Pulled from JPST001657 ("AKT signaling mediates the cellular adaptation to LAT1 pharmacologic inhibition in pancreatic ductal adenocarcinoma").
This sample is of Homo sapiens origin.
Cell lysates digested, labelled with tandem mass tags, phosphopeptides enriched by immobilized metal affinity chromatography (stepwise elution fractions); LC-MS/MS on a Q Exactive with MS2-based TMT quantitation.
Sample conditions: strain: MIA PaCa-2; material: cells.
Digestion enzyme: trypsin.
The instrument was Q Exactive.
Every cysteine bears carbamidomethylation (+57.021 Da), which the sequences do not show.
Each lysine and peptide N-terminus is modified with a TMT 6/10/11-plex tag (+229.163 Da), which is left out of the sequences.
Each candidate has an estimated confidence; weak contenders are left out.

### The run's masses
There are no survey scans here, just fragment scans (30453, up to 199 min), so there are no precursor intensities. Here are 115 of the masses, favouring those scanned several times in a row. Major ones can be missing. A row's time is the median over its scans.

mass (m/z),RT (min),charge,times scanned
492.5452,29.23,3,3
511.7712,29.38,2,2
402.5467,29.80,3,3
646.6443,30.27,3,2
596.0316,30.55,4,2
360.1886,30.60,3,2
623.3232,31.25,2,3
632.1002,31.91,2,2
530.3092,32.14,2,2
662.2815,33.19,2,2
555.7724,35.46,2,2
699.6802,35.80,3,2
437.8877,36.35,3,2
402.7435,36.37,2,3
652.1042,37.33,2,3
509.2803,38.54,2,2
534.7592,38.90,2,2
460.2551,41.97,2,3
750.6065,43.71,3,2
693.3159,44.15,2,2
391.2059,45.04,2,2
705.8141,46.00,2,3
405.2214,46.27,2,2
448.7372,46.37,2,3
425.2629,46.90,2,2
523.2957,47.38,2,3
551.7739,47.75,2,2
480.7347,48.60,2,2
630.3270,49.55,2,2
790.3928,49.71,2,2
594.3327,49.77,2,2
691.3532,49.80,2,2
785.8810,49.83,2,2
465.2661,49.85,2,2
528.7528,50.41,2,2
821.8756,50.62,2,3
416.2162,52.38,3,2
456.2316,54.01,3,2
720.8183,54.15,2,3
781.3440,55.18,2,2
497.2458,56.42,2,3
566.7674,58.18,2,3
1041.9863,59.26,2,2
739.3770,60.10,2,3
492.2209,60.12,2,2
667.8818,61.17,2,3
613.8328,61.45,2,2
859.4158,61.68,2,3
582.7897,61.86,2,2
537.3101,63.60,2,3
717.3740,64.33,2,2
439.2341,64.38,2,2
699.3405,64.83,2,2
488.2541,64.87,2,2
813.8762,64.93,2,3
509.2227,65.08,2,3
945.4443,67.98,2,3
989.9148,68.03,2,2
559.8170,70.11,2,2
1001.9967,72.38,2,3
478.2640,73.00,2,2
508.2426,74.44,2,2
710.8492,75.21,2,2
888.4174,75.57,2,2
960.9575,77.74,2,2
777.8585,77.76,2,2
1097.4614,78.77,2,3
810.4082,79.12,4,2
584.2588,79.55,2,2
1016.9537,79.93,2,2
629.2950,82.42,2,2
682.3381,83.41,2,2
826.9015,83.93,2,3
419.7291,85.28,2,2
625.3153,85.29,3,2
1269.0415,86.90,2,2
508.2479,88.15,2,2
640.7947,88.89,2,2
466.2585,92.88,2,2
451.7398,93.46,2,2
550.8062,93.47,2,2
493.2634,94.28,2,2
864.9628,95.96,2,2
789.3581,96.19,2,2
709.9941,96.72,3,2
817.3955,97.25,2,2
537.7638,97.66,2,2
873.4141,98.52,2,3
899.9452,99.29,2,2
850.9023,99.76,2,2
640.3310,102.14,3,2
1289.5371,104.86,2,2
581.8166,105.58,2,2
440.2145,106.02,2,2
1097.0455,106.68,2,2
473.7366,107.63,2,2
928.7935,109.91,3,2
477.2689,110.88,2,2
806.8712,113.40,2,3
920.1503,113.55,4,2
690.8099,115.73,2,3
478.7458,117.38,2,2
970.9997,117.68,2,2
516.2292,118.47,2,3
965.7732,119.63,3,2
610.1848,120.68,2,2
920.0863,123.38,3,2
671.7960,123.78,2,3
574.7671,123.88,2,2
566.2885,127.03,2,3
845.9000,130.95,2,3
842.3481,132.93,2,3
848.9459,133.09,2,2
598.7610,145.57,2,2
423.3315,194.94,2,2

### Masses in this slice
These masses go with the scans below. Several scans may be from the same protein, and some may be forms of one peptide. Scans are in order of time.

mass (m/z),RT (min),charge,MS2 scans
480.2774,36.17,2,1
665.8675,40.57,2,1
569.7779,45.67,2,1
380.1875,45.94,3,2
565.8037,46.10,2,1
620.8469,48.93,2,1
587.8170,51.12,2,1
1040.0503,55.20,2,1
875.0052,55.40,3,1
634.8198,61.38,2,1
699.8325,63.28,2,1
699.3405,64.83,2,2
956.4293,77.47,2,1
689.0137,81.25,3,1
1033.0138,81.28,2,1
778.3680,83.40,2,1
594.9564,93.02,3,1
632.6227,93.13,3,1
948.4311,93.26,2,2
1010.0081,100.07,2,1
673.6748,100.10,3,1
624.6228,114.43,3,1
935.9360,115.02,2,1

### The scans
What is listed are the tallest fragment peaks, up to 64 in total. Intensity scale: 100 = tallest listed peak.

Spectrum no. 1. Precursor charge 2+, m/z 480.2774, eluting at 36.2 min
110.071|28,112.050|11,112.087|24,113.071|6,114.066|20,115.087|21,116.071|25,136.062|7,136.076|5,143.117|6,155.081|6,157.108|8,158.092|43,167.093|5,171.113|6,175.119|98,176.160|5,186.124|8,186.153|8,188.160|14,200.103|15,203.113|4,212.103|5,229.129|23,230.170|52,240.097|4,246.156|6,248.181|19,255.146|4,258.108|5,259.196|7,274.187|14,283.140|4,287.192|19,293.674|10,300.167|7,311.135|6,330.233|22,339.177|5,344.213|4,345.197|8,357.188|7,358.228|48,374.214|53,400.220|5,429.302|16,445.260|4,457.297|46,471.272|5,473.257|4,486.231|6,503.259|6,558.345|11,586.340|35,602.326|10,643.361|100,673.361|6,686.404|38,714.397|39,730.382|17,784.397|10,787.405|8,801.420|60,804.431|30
Candidates:
#1 GAVEGAAR, probability 0.99
Source protein: Paralemmin-1 (PALM, O75781)
Identified fragments: 112.087 = imm. R-NH3; 143.117 = internal AV-CO; 157.108 = y1-H2O; 158.092 = y1-NH3; 171.113 = internal AV; 175.119 = y1; 200.103 = internal GAA; 229.129 = y2-NH3; 230.170 = whole tag; 240.097 = internal EGA-H2O; 246.156 = y2; 258.108 = internal EGA; 259.196 = a1; 287.192 = b1; 300.167 = y3-NH3; 330.233 = a2; 357.188 = y4-NH3; 358.228 = b2; 374.214 = y4; 429.302 = a3; 457.297 = b3; 471.272 = prec-H2O 2+; 486.231 = y5-NH3; 503.259 = y5; 558.345 = a4; 586.340 = b4; 602.326 = y6; 643.361 = b5; 673.361 = y7; 686.404 = a6; 714.397 = b6

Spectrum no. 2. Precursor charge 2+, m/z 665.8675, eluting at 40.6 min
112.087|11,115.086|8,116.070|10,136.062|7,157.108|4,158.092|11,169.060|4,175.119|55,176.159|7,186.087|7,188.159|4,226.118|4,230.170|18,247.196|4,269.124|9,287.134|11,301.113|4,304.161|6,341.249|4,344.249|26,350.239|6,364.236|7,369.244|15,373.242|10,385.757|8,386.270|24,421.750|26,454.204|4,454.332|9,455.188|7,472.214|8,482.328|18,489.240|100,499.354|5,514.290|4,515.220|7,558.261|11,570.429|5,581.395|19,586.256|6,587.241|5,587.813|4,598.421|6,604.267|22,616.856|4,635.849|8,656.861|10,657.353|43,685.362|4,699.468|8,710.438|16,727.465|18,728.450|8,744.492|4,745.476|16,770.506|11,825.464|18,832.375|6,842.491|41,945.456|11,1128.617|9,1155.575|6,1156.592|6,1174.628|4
Candidates:
#1 RIVEN[Deamidated]GQER, probability 0.99
Source protein: DnaJ homolog subfamily B member 6 (DNAJB6, O75190) (or a close relative)
Identified fragments: 112.087 = imm. R-NH3; 157.108 = y1-H2O; 158.092 = y1-NH3; 175.119 = y1; 186.087 = internal GQ; 230.170 = whole tag; 287.134 = y2-NH3; 301.113 = internal N[Deamidated]GQ; 304.161 = y2; 364.236 = b4 2+; 386.270 = b1; 421.750 = b5 2+; 472.214 = y4-NH3; 482.328 = b2-NH3; 489.240 = y4; 499.354 = b2; 514.290 = b7 2+; 570.429 = a3; 581.395 = b3-NH3; 586.256 = y5-H2O; 587.241 = y5-NH3; 598.421 = b3; 604.267 = y5; 656.861 = prec-H2O 2+; 657.353 = prec-NH3 2+; 699.468 = a4; 710.438 = b4-NH3; 727.465 = b4; 825.464 = b5-NH3; 832.375 = y7; 842.491 = b5; 945.456 = y8

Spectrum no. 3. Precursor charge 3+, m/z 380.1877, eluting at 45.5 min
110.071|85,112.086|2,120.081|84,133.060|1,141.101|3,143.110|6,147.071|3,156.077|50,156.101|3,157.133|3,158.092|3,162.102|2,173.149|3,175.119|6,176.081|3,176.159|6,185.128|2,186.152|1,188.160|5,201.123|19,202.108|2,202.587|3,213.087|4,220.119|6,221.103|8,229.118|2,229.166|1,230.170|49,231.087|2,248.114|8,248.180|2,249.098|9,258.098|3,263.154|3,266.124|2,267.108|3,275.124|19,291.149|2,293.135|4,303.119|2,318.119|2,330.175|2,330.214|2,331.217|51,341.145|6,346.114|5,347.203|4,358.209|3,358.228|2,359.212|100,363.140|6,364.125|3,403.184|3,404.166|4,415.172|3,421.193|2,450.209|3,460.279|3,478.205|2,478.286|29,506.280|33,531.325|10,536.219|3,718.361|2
Candidates:
#1 EFPDQHH, probability 0.99
Source protein: NADH dehydrogenase [ubiquinone] 1 beta subcomplex subunit 6 (NDUFB6, O95139)
Identified fragments: 110.071 = imm. H; 120.081 = imm. F; 147.071 = y2 2+; 156.077 = y1; 202.587 = y3-NH3 2+; 213.087 = internal PD; 230.170 = whole tag; 266.124 = internal QH; 275.124 = y2-H2O; 293.135 = y2; 331.217 = a1; 341.145 = internal PDQ; 359.212 = b1; 403.184 = y3-H2O; 404.166 = y3-NH3; 421.193 = y3; 478.205 = internal PDQH; 478.286 = a2; 506.280 = b2; 536.219 = y4; 718.361 = b4

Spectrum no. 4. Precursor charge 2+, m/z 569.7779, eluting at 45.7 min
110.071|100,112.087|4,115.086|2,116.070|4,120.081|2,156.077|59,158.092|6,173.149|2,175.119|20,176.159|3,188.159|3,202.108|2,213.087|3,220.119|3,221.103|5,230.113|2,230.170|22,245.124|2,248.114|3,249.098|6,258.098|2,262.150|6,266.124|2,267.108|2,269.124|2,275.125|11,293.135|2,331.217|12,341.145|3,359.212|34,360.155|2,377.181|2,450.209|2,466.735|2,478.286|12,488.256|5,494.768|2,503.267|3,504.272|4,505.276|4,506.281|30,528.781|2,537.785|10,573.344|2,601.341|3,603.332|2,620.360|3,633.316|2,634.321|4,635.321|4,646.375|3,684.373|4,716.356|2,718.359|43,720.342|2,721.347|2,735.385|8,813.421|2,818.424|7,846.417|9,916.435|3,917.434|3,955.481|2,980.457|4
The same neutral mass as scan 3, at another charge and at about the same time. The peaks in common include scan 3's b1, b2, b4, y1 and y2.
Candidates:
#1 EFPDQHH, probability 0.98
Source protein: NADH dehydrogenase [ubiquinone] 1 beta subcomplex subunit 6 (NDUFB6, O95139)
Identified fragments: 110.071 = imm. H; 120.081 = imm. F; 156.077 = y1; 213.087 = internal PD; 230.170 = whole tag; 266.124 = internal QH; 275.125 = y2-H2O; 293.135 = y2; 331.217 = a1; 341.145 = internal PDQ; 359.212 = b1; 360.155 = internal FPD; 478.286 = a2; 506.281 = b2; 603.332 = b3; 718.359 = b4; 818.424 = a5; 846.417 = b5

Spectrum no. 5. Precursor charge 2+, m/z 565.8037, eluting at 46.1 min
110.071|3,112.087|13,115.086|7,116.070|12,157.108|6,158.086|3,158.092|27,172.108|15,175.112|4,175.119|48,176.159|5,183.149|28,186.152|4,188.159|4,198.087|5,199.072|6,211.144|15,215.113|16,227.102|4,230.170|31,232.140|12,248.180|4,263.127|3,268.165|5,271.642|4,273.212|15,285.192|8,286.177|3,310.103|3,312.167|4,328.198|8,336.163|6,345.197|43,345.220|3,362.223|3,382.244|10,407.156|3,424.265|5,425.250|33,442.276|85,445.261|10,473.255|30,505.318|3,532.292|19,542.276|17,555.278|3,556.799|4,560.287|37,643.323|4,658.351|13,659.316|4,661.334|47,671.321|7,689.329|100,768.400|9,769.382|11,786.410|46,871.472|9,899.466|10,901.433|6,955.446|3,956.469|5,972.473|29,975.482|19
Candidates:
#1 DQSEPLGR, probability 0.99
Source protein: 2',5'-phosphodiesterase 12 (PDE12, Q6L8Q7)
Identified fragments: 112.087 = imm. R-NH3; 157.108 = y1-H2O; 158.092 = y1-NH3; 175.119 = y1; 183.149 = internal PL-CO; 211.144 = internal PL; 215.113 = y2-NH3; 227.102 = internal EP; 230.170 = whole tag; 232.140 = y2; 268.165 = internal PLG; 328.198 = y3-NH3; 345.197 = b1; 345.220 = y3; 424.265 = y4-H2O; 425.250 = y4-NH3; 442.276 = y4; 445.261 = a2; 473.255 = b2; 532.292 = a3; 542.276 = b3-H2O; 556.799 = prec-H2O 2+; 560.287 = b3; 658.351 = y6; 661.334 = a4; 671.321 = b4-H2O; 689.329 = b4; 768.400 = y7-H2O; 769.382 = y7-NH3; 786.410 = y7; 871.472 = a6; 899.466 = b6

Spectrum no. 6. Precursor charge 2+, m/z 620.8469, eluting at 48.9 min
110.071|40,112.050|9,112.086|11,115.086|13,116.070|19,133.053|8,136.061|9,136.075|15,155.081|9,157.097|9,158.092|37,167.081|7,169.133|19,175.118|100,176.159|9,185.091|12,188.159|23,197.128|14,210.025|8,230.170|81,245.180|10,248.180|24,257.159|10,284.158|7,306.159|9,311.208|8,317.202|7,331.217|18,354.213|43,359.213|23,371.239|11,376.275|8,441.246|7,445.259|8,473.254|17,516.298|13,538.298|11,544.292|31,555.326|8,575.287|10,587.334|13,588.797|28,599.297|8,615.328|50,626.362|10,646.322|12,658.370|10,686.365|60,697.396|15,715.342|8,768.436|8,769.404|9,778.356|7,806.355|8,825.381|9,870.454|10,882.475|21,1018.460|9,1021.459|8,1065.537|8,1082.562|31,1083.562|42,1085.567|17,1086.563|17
Candidates:
#1 ENAAAPSPVR, probability 0.99
Source protein: Paralemmin-1 (PALM, O75781)
Identified fragments: 112.086 = imm. R-NH3; 157.097 = internal PS-CO; 158.092 = y1-NH3; 167.081 = internal PS-H2O; 169.133 = internal PV-CO; 175.118 = y1; 185.091 = internal PS; 197.128 = internal PV; 230.170 = whole tag; 257.159 = y2-NH3; 284.158 = internal SPV; 331.217 = a1; 354.213 = y3-NH3; 359.213 = b1; 371.239 = y3; 441.246 = y4-NH3; 445.259 = a2; 473.254 = b2; 516.298 = a3; 538.298 = y5-NH3; 544.292 = b3; 555.326 = y5; 587.334 = a4; 615.328 = b4; 626.362 = y6; 658.370 = a5; 686.365 = b5; 697.396 = y7; 768.436 = y8; 870.454 = b7; 882.475 = y9

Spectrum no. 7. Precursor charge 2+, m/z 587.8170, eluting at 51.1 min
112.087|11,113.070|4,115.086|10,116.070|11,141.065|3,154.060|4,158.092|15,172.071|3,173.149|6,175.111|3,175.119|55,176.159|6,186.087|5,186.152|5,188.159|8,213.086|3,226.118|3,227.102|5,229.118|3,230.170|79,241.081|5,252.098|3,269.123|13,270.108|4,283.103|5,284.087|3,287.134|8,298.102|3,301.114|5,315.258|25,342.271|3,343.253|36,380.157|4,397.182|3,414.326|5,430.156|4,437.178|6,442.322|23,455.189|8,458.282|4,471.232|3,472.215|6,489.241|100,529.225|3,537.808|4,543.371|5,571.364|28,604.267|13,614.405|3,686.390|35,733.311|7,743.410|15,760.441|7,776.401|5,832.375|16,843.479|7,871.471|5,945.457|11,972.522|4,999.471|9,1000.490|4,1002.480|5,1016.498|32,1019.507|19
Against scan 2, this peptide measures about 156.10 Da lighter. The peaks in common include scan 2's y1, y4, y5 and y7. Shifted by that mass: that scan's b2 to 343.253 (b1 here), b3 to 442.322 (b2 here), b4 to 571.364 (b3 here), b5 to 686.390 (b4 here).
Candidates:
#1 IVEN[Deamidated]GQER, probability 0.99
Source protein: DnaJ homolog subfamily B member 6 (DNAJB6, O75190) (or a close relative)
Identified fragments: 112.087 = imm. R-NH3; 158.092 = y1-NH3; 175.119 = y1; 186.087 = internal GQ; 229.118 = internal VE; 230.170 = whole tag; 287.134 = y2-NH3; 301.114 = internal N[Deamidated]GQ; 315.258 = a1; 343.253 = b1; 414.326 = a2; 430.156 = internal EN[Deamidated]GQ; 442.322 = b2; 471.232 = y4-H2O; 472.215 = y4-NH3; 489.241 = y4; 543.371 = a3; 571.364 = b3; 604.267 = y5; 686.390 = b4; 733.311 = y6; 743.410 = b5; 832.375 = y7; 843.479 = a6; 871.471 = b6

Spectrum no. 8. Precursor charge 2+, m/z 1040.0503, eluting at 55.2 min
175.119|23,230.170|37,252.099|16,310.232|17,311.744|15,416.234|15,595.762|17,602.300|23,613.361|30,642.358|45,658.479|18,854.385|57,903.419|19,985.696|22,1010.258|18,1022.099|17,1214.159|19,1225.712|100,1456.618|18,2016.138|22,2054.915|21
Candidates:
#1 GEEGHDPKEPEQLR, probability 0.90
Source protein: Heterogeneous nuclear ribonucleoprotein A3 (HNRNPA3, P51991)
Identified fragments: 175.119 = y1; 230.170 = whole tag; 416.234 = b2; 602.300 = b4; 613.361 = y8 2+; 642.358 = y5; 854.385 = b6; 1225.712 = y8

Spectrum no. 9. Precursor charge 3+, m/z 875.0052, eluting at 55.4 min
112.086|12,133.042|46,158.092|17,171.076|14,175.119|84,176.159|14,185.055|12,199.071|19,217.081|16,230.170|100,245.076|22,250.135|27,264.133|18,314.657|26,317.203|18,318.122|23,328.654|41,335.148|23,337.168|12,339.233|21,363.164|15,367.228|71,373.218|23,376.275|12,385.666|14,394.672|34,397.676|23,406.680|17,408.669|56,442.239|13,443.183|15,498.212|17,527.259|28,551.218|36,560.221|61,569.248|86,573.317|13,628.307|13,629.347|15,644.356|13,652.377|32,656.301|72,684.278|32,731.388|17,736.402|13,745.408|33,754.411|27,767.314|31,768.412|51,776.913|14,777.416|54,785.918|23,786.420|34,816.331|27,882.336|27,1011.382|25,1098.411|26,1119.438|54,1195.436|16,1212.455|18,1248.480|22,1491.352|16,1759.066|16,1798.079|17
Candidates:
#1 HCECSTDEVNSEDM[Oxidation]DAYCR, probability 0.99
Source protein: Integrin beta-1 (ITGB1, P05556)
Identified fragments: 112.086 = imm. R-NH3; 133.042 = imm. C(cam); 158.092 = y1-NH3; 175.119 = y1; 199.071 = internal TD-H2O; 217.081 = internal TD; 230.170 = whole tag; 245.076 = internal DE; 264.133 = b2 2+; 318.122 = y2-NH3; 328.654 = b3 2+; 335.148 = y2; 339.233 = a1; 367.228 = b1; 408.669 = b4 2+; 443.183 = b5-H2O 2+; 498.212 = y3; 527.259 = b2; 551.218 = b7-H2O 2+; 560.221 = b7 2+; 569.248 = y4; 628.307 = a3; 656.301 = b3; 684.278 = y5; 767.314 = y6-CH4SO; 816.331 = b4; 882.336 = y7-CH4SO; 1011.382 = y8-CH4SO; 1098.411 = y9-CH4SO; 1119.438 = b7; 1212.455 = y10-CH4SO; 1248.480 = b8

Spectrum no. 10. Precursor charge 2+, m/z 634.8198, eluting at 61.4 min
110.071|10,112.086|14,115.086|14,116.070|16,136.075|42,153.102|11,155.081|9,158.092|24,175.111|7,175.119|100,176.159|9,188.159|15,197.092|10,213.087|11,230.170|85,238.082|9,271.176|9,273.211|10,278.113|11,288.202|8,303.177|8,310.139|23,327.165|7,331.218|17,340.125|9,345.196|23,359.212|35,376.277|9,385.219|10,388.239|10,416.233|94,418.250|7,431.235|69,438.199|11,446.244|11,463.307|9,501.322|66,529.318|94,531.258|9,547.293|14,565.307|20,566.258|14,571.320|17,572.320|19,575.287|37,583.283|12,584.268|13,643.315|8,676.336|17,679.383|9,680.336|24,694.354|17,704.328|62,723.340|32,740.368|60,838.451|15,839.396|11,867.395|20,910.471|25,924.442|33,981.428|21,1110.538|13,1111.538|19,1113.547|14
Candidates:
#1 DTEEYNLR, probability 0.99
Source protein: Heterogeneous nuclear ribonucleoprotein A3 (HNRNPA3, P51991)
Identified fragments: 112.086 = imm. R-NH3; 136.075 = imm. Y; 158.092 = y1-NH3; 175.119 = y1; 230.170 = whole tag; 271.176 = y2-NH3; 288.202 = y2; 345.196 = b1; 385.219 = y3-NH3; 418.250 = a2; 446.244 = b2; 547.293 = a3; 565.307 = y4; 575.287 = b3; 676.336 = y5-H2O; 694.354 = y5; 704.328 = b4; 839.396 = a5; 867.395 = b5; 924.442 = y7; 981.428 = b6

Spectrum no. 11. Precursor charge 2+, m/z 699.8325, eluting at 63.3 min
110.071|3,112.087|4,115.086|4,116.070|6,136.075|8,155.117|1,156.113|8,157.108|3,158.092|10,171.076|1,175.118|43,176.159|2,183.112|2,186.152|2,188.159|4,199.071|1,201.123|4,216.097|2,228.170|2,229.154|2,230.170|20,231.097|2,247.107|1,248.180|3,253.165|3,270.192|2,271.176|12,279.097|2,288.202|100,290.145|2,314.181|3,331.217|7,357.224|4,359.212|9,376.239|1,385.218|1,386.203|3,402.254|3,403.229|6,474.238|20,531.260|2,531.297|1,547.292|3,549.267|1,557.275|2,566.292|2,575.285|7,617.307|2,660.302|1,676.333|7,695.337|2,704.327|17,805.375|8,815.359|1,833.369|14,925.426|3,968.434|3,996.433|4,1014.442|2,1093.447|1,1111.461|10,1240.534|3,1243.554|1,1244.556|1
Compared with scan 10, this peptide measures about 130.03 Da heavier. Shared peaks include scan 10's y1 and y2. Moved by the same mass: scan 10's b6 to 1111.461 (b7 here), y4 to 695.337 (y5 here).
Candidates:
#1 EDTEEYN[Deamidated]LR, probability 0.99
Source protein: Heterogeneous nuclear ribonucleoprotein A3 (HNRNPA3, P51991)
Identified fragments: 112.087 = imm. R-NH3; 136.075 = imm. Y; 157.108 = y1-H2O; 158.092 = y1-NH3; 175.118 = y1; 230.170 = whole tag; 231.097 = internal TE; 270.192 = y2-H2O; 271.176 = y2-NH3; 279.097 = internal YN[Deamidated]; 288.202 = y2; 331.217 = a1; 359.212 = b1; 385.218 = y3-H2O; 386.203 = y3-NH3; 403.229 = y3; 474.238 = b2; 547.292 = a3; 549.267 = y4-NH3; 557.275 = b3-H2O; 566.292 = y4; 575.285 = b3; 676.333 = a4; 695.337 = y5; 704.327 = b4; 805.375 = a5; 815.359 = b5-H2O; 833.369 = b5; 925.426 = y7; 968.434 = a6; 996.433 = b6; 1093.447 = b7-H2O; 1111.461 = b7

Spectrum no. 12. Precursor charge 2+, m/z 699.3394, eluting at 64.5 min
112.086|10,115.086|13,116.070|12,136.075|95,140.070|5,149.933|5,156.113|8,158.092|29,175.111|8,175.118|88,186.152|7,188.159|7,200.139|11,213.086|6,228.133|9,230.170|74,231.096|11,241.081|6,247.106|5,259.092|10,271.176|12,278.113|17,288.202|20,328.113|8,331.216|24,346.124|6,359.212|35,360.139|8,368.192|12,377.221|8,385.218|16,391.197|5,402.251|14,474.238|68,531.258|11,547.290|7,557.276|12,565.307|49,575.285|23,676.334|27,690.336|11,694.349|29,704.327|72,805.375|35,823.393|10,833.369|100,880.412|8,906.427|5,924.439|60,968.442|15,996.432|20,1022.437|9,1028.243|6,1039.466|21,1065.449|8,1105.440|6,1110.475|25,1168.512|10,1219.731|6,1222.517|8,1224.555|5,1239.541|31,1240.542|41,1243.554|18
Against scan 11, this peptide measures about 0.99 Da lighter. Shared peaks include scan 11's b1, b2, b3, b4, b5, b6, y1 and y2. Moved by the same mass: scan 11's b7 to 1110.475, y4 to 565.307, y5 to 694.349, y7 to 924.439.
Candidates:
#1 EDTEEYNLR, probability 0.99
Source protein: Heterogeneous nuclear ribonucleoprotein A3 (HNRNPA3, P51991)
Identified fragments: 112.086 = imm. R-NH3; 136.075 = imm. Y; 158.092 = y1-NH3; 175.118 = y1; 200.139 = internal NL-CO; 213.086 = internal TE-H2O; 228.133 = internal NL; 230.170 = whole tag; 231.096 = internal TE; 241.081 = internal EE-H2O; 259.092 = internal EE; 271.176 = y2-NH3; 278.113 = internal YN; 288.202 = y2; 328.113 = internal DTE-H2O; 331.216 = a1; 346.124 = internal DTE; 359.212 = b1; 360.139 = internal TEE; 385.218 = y3-NH3; 391.197 = internal YNL; 474.238 = b2; 547.290 = a3; 557.276 = b3-H2O; 565.307 = y4; 575.285 = b3; 676.334 = y5-H2O; 690.336 = prec-H2O 2+; 694.349 = y5; 704.327 = b4; 805.375 = y6-H2O; 823.393 = y6; 833.369 = b5; 906.427 = y7-H2O; 924.439 = y7; 968.442 = a6; 996.432 = b6; 1022.437 = y8-NH3; 1039.466 = y8; 1110.475 = b7

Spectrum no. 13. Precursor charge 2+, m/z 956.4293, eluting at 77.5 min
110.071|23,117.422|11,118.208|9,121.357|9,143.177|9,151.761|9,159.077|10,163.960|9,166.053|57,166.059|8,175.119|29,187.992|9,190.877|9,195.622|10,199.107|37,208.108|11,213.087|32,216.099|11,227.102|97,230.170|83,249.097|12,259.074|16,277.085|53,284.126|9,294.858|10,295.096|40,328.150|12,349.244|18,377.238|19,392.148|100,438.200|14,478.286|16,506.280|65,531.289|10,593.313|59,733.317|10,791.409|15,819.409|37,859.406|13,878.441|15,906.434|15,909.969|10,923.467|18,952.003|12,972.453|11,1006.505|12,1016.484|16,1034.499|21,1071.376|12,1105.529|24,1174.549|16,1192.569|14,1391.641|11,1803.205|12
Candidates:
#1 FESPESQASAEQPEM[Oxidation], probability 0.99
Source protein: Vacuolar protein sorting-associated protein 26A (VPS26A, O75436)
Identified fragments: 159.077 = internal AS; 166.053 = y1; 199.107 = internal PE-CO; 216.099 = internal SQ; 227.102 = internal PE; 230.170 = whole tag; 277.085 = y2-H2O; 295.096 = y2; 328.150 = y3-CH4SO; 349.244 = a1; 377.238 = b1; 392.148 = y3; 478.286 = a2; 506.280 = b2; 593.313 = b3; 791.409 = a5; 819.409 = b5; 878.441 = a6; 906.434 = b6; 1006.505 = a7; 1016.484 = b7-H2O; 1034.499 = b7; 1105.529 = b8; 1174.549 = b9-H2O; 1192.569 = b9

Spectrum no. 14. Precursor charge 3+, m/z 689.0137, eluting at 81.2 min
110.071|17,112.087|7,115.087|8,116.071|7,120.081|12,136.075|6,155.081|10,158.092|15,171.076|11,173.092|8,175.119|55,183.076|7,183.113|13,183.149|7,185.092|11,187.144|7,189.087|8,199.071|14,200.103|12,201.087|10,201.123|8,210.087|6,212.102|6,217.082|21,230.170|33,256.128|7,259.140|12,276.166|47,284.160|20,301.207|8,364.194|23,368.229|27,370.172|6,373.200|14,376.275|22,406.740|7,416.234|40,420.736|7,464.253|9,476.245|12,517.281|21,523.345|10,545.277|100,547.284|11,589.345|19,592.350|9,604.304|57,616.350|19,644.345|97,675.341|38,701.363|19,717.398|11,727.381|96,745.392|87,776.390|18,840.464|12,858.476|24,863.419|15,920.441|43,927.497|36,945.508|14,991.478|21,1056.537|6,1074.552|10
Candidates:
#1 ADEVTLSEAGSTAGAAETR, probability 0.99
Source protein: Paralemmin-1 (PALM, O75781)
Identified fragments: 112.087 = imm. R-NH3; 155.081 = internal TA-H2O; 158.092 = y1-NH3; 171.076 = internal ST-H2O; 173.092 = internal TA; 175.119 = y1; 183.076 = internal EA-H2O; 183.113 = internal VT-H2O; 189.087 = internal ST; 199.071 = internal SE-H2O; 200.103 = internal AGA; 201.087 = internal EA; 201.123 = internal VT; 217.082 = internal SE; 230.170 = whole tag; 259.140 = y2-NH3; 276.166 = y2; 301.207 = b1; 416.234 = b2; 476.245 = y4; 517.281 = a3; 545.277 = b3; 547.284 = y5; 604.304 = y6; 616.350 = a4; 644.345 = b4; 675.341 = y7; 717.398 = a5; 727.381 = b5-H2O; 745.392 = b5; 776.390 = y8; 840.464 = b6-H2O; 858.476 = b6; 863.419 = y9; 920.441 = y10; 927.497 = b7-H2O; 945.508 = b7; 991.478 = y11; 1056.537 = b8-H2O; 1074.552 = b8

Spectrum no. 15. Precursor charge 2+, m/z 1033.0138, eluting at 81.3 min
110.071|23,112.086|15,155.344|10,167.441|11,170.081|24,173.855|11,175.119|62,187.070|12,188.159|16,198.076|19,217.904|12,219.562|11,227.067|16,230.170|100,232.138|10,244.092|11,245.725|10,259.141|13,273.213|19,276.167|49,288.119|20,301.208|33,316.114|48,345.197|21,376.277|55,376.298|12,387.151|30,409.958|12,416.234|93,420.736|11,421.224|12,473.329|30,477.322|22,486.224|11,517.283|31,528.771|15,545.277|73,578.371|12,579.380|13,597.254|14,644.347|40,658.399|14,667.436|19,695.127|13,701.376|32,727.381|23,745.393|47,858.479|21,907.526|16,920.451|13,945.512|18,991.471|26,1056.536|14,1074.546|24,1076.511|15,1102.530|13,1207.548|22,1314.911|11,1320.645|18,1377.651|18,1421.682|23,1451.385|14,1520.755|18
Same neutral mass as scan 14, in a different charge state and at about the same time. Recurring here: scan 14's b5, b6, b7, b8, y1, y2, y10 and y11.
Candidates:
#1 ADEVTLSEAGSTAGAAETR, probability 0.99
Source protein: Paralemmin-1 (PALM, O75781)
Identified fragments: 112.086 = imm. R-NH3; 175.119 = y1; 230.170 = whole tag; 259.141 = y2-NH3; 273.213 = a1; 276.167 = y2; 288.119 = internal SEA; 301.208 = b1; 416.234 = b2; 517.283 = a3; 545.277 = b3; 644.347 = b4; 727.381 = b5-H2O; 745.393 = b5; 858.479 = b6; 920.451 = y10; 945.512 = b7; 991.471 = y11; 1056.536 = b8-H2O; 1074.546 = b8; 1207.548 = y13; 1320.645 = y14; 1421.682 = y15; 1520.755 = y16

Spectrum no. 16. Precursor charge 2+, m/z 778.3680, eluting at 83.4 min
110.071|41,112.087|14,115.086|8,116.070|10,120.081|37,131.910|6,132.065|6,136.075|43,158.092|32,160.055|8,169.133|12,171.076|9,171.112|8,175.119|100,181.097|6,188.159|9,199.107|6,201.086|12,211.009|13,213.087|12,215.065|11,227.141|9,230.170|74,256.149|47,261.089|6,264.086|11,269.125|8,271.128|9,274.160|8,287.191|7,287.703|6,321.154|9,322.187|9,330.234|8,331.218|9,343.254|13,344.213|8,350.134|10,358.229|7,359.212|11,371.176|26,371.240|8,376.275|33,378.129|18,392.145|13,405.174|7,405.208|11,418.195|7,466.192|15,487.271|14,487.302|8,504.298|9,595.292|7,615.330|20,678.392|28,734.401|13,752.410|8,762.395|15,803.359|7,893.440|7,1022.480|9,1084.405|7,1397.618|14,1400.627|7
Candidates:
#1 GAEQFMEETER, probability 0.99
Source protein: T-complex protein 1 subunit eta (CCT7, Q99832)
Identified fragments: 112.087 = imm. R-NH3; 120.081 = imm. F; 158.092 = y1-NH3; 175.119 = y1; 230.170 = whole tag; 287.191 = b1; 330.234 = a2; 358.229 = b2; 405.174 = internal EQF; 405.208 = y3; 487.271 = b3; 615.330 = b4; 734.401 = a5; 762.395 = b5; 893.440 = b6; 1022.480 = b7

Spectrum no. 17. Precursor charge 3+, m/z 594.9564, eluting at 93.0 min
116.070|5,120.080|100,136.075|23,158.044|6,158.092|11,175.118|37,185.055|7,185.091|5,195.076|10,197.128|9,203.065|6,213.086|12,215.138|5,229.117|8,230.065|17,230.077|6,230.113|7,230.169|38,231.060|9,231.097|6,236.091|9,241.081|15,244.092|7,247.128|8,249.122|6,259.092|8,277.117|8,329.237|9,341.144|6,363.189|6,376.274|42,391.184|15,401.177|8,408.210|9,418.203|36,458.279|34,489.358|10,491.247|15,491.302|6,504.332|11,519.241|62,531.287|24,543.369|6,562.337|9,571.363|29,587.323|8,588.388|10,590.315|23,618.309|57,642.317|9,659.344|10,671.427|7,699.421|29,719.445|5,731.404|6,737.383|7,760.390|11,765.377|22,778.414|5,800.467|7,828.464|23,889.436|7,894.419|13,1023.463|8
Candidates:
#1 CQ[Deamidated]VFEETQIGGER, probability 0.99
Source protein: T-complex protein 1 subunit eta (CCT7, Q99832)
Identified fragments: 120.080 = imm. F; 158.092 = y1-NH3; 175.118 = y1; 213.086 = internal ET-H2O; 229.117 = internal Q[Deamidated]V; 230.113 = internal TQ; 230.169 = whole tag; 231.097 = internal ET; 241.081 = internal EE-H2O; 244.092 = internal GGE; 249.122 = internal FE-CO; 259.092 = internal EE; 277.117 = internal FE; 401.177 = y4-NH3; 418.203 = y4; 491.247 = a2; 519.241 = b2; 531.287 = y5; 590.315 = a3; 618.309 = b3; 642.317 = y6-NH3; 659.344 = y6; 737.383 = a4; 760.390 = y7; 765.377 = b4; 889.436 = y8; 894.419 = b5; 1023.463 = b6

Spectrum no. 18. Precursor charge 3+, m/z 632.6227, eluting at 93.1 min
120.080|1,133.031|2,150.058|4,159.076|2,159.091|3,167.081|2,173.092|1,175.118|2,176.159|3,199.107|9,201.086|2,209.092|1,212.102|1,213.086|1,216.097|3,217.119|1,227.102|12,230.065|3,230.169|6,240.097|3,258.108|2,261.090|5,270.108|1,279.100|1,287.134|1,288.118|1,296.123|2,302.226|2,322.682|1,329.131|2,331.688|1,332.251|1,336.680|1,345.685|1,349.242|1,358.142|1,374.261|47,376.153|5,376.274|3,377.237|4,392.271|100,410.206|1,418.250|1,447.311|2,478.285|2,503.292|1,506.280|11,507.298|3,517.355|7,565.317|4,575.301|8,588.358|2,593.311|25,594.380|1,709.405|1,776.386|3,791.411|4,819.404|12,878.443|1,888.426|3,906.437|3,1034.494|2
Relative to scan 13, this peptide measures about 16.00 Da lighter. Recurring here: that scan's b1, b2, b3, b5, b6 and b7. Shifted by that mass: that scan's y1 to 150.058, y2 to 279.100, y3 to 376.153.
Candidates:
#1 FESPESQASAEQPEM, probability 0.99
Source protein: Vacuolar protein sorting-associated protein 26A (VPS26A, O75436)
Identified fragments: 120.080 = imm. F; 150.058 = y1; 230.169 = whole tag; 261.090 = y2-H2O; 270.108 = internal SAE-H2O; 279.100 = y2; 287.134 = internal SQA; 288.118 = internal SAE; 349.242 = a1; 358.142 = y3-H2O; 376.153 = y3; 377.237 = b1; 478.285 = a2; 506.280 = b2; 565.317 = a3; 575.301 = b3-H2O; 593.311 = b3; 791.411 = a5; 819.404 = b5; 878.443 = a6; 888.426 = b6-H2O; 906.437 = b6; 1034.494 = b7

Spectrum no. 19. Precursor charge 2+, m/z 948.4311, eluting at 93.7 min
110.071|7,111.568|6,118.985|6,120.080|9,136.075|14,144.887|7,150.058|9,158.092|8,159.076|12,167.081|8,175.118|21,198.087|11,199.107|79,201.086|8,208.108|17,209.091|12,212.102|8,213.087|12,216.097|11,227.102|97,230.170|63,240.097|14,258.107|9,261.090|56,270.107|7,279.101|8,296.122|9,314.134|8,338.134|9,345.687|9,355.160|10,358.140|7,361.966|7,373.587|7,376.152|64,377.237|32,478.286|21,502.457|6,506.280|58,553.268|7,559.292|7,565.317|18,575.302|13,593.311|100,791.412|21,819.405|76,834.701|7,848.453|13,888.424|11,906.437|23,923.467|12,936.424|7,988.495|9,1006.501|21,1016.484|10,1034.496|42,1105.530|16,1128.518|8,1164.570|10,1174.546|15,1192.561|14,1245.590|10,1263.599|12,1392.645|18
Same neutral mass as scan 18, at another charge. The peaks in common include scan 18's b2, b3, b5, b6, b7, y1, y2 and y3.
Candidates:
#1 FESPESQASAEQPEM, probability 0.99
Source protein: Vacuolar protein sorting-associated protein 26A (VPS26A, O75436)
Identified fragments: 120.080 = imm. F; 150.058 = y1; 159.076 = internal AS; 198.087 = internal SQ-H2O; 199.107 = internal PE-CO; 201.086 = internal AE; 209.091 = internal PE-H2O; 216.097 = internal SQ; 227.102 = internal PE; 230.170 = whole tag; 240.097 = internal EQ-H2O; 258.107 = internal EQ; 261.090 = y2-H2O; 279.101 = y2; 296.122 = internal ESP-H2O; 314.134 = internal ESP; 355.160 = internal EQP; 358.140 = y3-H2O; 376.152 = y3; 377.237 = b1; 478.286 = a2; 506.280 = b2; 565.317 = a3; 575.302 = b3-H2O; 593.311 = b3; 791.412 = a5; 819.405 = b5; 888.424 = b6-H2O; 906.437 = b6; 1006.501 = a7; 1016.484 = b7-H2O; 1034.496 = b7; 1105.530 = b8; 1164.570 = a9; 1174.546 = b9-H2O; 1192.561 = b9; 1245.590 = b10-H2O; 1263.599 = b10; 1392.645 = b11

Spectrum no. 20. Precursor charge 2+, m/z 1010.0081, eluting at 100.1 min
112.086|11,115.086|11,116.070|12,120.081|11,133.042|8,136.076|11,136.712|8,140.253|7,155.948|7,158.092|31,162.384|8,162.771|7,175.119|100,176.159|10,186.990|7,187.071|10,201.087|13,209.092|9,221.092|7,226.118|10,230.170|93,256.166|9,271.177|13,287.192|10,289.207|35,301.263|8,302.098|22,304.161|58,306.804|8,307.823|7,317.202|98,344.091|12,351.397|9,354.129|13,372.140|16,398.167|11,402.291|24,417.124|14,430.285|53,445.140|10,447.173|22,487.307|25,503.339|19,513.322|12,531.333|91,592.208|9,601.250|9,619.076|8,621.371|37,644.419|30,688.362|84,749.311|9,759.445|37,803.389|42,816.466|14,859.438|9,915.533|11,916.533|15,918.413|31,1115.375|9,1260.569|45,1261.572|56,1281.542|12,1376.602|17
Candidates:
#1 SLTIN[Deamidated]GVADDDALAEER, probability 0.99
Source protein: DnaJ homolog subfamily B member 6 (DNAJB6, O75190)
Identified fragments: 112.086 = imm. R-NH3; 158.092 = y1-NH3; 175.119 = y1; 187.071 = internal AD; 201.087 = internal AE; 230.170 = whole tag; 256.166 = internal ALA; 289.207 = a1; 302.098 = internal ADD; 304.161 = y2; 317.202 = b1; 402.291 = a2; 417.124 = internal ADDD; 430.285 = b2; 503.339 = a3; 513.322 = b3-H2O; 531.333 = b3; 644.419 = b4; 688.362 = y6; 759.445 = b5; 803.389 = y7; 816.466 = b6; 915.533 = b7; 918.413 = y8; 1260.569 = y12; 1261.572 = y12 iso1

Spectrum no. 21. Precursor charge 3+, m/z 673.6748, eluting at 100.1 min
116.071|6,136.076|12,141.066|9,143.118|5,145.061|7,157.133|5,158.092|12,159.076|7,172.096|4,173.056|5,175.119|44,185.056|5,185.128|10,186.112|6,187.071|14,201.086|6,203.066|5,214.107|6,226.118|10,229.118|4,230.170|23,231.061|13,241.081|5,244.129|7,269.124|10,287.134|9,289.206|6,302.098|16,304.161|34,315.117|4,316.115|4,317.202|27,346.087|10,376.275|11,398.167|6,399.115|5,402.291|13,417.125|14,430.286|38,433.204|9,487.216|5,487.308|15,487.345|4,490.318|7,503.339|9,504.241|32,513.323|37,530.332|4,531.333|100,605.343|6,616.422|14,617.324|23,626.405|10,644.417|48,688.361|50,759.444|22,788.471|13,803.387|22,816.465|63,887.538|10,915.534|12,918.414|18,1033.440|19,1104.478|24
The same neutral mass as scan 20, at another charge and at about the same time. The peaks in common include scan 20's b5, b6, b7, y1, y2, y6, y7 and y8.
Candidates:
#1 SLTIN[Deamidated]GVADDDALAEER, probability 0.99
Source protein: DnaJ homolog subfamily B member 6 (DNAJB6, O75190)
Identified fragments: 145.061 = internal N[Deamidated]G-CO; 157.133 = internal AL-CO; 158.092 = y1-NH3; 159.076 = internal AD-CO; 173.056 = internal N[Deamidated]G; 175.119 = y1; 185.128 = internal AL; 187.071 = internal AD; 201.086 = internal AE; 203.066 = internal DD-CO; 229.118 = internal IN[Deamidated]; 230.170 = whole tag; 231.061 = internal DD; 287.134 = y2-NH3; 289.206 = a1; 302.098 = internal ADD; 304.161 = y2; 317.202 = b1; 346.087 = internal DDD; 402.291 = a2; 417.125 = internal ADDD; 430.286 = b2; 433.204 = y3; 487.216 = y4-NH3; 503.339 = a3; 504.241 = y4; 513.323 = b3-H2O; 531.333 = b3; 616.422 = a4; 617.324 = y5; 626.405 = b4-H2O; 644.417 = b4; 688.361 = y6; 759.444 = b5; 788.471 = a6; 803.387 = y7; 816.465 = b6; 887.538 = a7; 915.534 = b7; 918.414 = y8; 1033.440 = y9; 1104.478 = y10

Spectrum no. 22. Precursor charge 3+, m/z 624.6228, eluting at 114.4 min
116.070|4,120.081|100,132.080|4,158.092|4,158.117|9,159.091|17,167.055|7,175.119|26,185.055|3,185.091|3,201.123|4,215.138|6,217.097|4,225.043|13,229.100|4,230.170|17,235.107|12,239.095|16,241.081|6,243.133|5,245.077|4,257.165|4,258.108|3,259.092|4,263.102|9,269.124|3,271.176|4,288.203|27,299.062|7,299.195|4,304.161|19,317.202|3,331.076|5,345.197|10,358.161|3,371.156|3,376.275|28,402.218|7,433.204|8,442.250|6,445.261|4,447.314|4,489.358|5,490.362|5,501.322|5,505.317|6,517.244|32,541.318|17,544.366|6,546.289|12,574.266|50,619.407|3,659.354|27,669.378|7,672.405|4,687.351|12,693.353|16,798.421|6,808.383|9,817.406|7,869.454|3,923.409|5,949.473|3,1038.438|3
Candidates:
#1 GDDGIFDDN[Deamidated]FIEER, probability 0.99
Source protein: Sorting nexin-3 (SNX3, O60493)
Identified fragments: 120.081 = imm. F; 158.092 = y1-NH3; 175.119 = y1; 215.138 = internal IE-CO; 230.170 = whole tag; 235.107 = internal FD-CO; 241.081 = internal EE-H2O; 243.133 = internal IE; 259.092 = internal EE; 263.102 = internal FD; 304.161 = y2; 402.218 = b2; 433.204 = y3; 517.244 = b3; 546.289 = y4; 574.266 = b4; 659.354 = a5; 687.351 = b5; 693.353 = y5; 808.383 = y6; 923.409 = y7; 1038.438 = y8

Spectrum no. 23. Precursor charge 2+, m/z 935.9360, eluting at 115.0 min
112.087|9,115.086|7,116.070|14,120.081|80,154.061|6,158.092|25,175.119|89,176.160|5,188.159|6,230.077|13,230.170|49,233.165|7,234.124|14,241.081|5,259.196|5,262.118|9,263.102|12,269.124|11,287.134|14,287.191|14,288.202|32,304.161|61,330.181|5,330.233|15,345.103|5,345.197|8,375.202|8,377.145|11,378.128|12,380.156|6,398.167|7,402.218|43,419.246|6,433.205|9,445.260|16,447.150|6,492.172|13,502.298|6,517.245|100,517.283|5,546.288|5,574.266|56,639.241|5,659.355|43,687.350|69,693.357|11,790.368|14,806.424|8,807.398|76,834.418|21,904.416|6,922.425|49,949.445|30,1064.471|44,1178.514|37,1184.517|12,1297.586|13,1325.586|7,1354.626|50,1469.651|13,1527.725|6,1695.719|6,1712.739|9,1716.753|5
Relative to scan 22, this peptide measures about 0.99 Da lighter. The peaks in common include that scan's b3, b4, b5, y1, y2, y3, y4 and y5. Moved by the same mass: that scan's y6 to 807.398, y7 to 922.425.
Candidates:
#1 GDDGIFDDNFIEER, probability 0.99
Source protein: Sorting nexin-3 (SNX3, O60493)
Identified fragments: 112.087 = imm. R-NH3; 120.081 = imm. F; 158.092 = y1-NH3; 175.119 = y1; 230.077 = internal DN; 230.170 = whole tag; 234.124 = internal NF-CO; 259.196 = a1; 262.118 = internal NF; 263.102 = internal FD; 287.134 = y2-NH3; 287.191 = b1; 304.161 = y2; 345.103 = internal DDN; 375.202 = internal NFI; 377.145 = internal DNF; 378.128 = internal FDD; 402.218 = b2; 433.205 = y3; 492.172 = internal FDDN; 517.245 = b3; 546.288 = y4; 574.266 = b4; 659.355 = a5; 687.350 = b5; 693.357 = y5; 790.368 = y6-NH3; 806.424 = a6; 807.398 = y6; 834.418 = b6; 904.416 = y7-H2O; 922.425 = y7; 949.445 = b7; 1064.471 = b8; 1178.514 = b9; 1184.517 = y9; 1297.586 = a10; 1325.586 = b10; 1354.626 = y11; 1469.651 = y12

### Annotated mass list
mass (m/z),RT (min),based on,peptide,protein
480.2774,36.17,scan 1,GAVEGAAR,PALM
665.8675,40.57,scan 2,RIVEN[Deamidated]GQER,DNAJB6 (or a close relative)
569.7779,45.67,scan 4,EFPDQHH,NDUFB6
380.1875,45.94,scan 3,EFPDQHH,NDUFB6
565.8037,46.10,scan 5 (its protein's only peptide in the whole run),DQSEPLGR,PDE12 (rests on one peptide)
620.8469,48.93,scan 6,ENAAAPSPVR,PALM
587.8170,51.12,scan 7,IVEN[Deamidated]GQER,DNAJB6 (or a close relative)
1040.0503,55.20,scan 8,GEEGHDPKEPEQLR,HNRNPA3
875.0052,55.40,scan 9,HCECSTDEVNSEDM[Oxidation]DAYCR,ITGB1
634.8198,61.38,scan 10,DTEEYNLR,HNRNPA3
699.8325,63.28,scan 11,EDTEEYN[Deamidated]LR,HNRNPA3
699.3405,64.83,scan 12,EDTEEYNLR,HNRNPA3
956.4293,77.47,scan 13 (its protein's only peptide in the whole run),FESPESQASAEQPEM[Oxidation],VPS26A (rests on one peptide)
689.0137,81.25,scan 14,ADEVTLSEAGSTAGAAETR,PALM
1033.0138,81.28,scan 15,ADEVTLSEAGSTAGAAETR,PALM
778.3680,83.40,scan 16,GAEQFMEETER,CCT7
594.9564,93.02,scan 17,CQ[Deamidated]VFEETQIGGER,CCT7
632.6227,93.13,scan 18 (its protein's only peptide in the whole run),FESPESQASAEQPEM,VPS26A (rests on one peptide)
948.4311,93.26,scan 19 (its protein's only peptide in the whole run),FESPESQASAEQPEM,VPS26A (rests on one peptide)
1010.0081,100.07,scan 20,SLTIN[Deamidated]GVADDDALAEER,DNAJB6
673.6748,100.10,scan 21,SLTIN[Deamidated]GVADDDALAEER,DNAJB6
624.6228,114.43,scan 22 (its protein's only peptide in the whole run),GDDGIFDDN[Deamidated]FIEER,SNX3 (rests on one peptide)
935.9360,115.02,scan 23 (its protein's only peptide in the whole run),GDDGIFDDNFIEER,SNX3 (rests on one peptide)

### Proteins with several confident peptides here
- Scans 1, 6, 14 and 15: 3 peptides of Paralemmin-1 (PALM, O75781). These scans cover residues 110-119 and 239-265 of its 387 residues.
- Scans 2, 7, 20 and 21: 3 peptides of DnaJ homolog subfamily B member 6 (DNAJB6, O75190). These scans cover residues 207-215 and 226-242 of its 326 residues. 2 of the peptides could also come from a close relative.
- Scans 8, 10, 11 and 12: 3 peptides of Heterogeneous nuclear ribonucleoprotein A3 (HNRNPA3, P51991). These scans cover residues 22-35 and 135-143 of its 378 residues.
- Scans 16 and 17: 2 peptides of T-complex protein 1 subunit eta (CCT7, Q99832). These scans cover residues 345-357 and 377-387 of its 543 residues.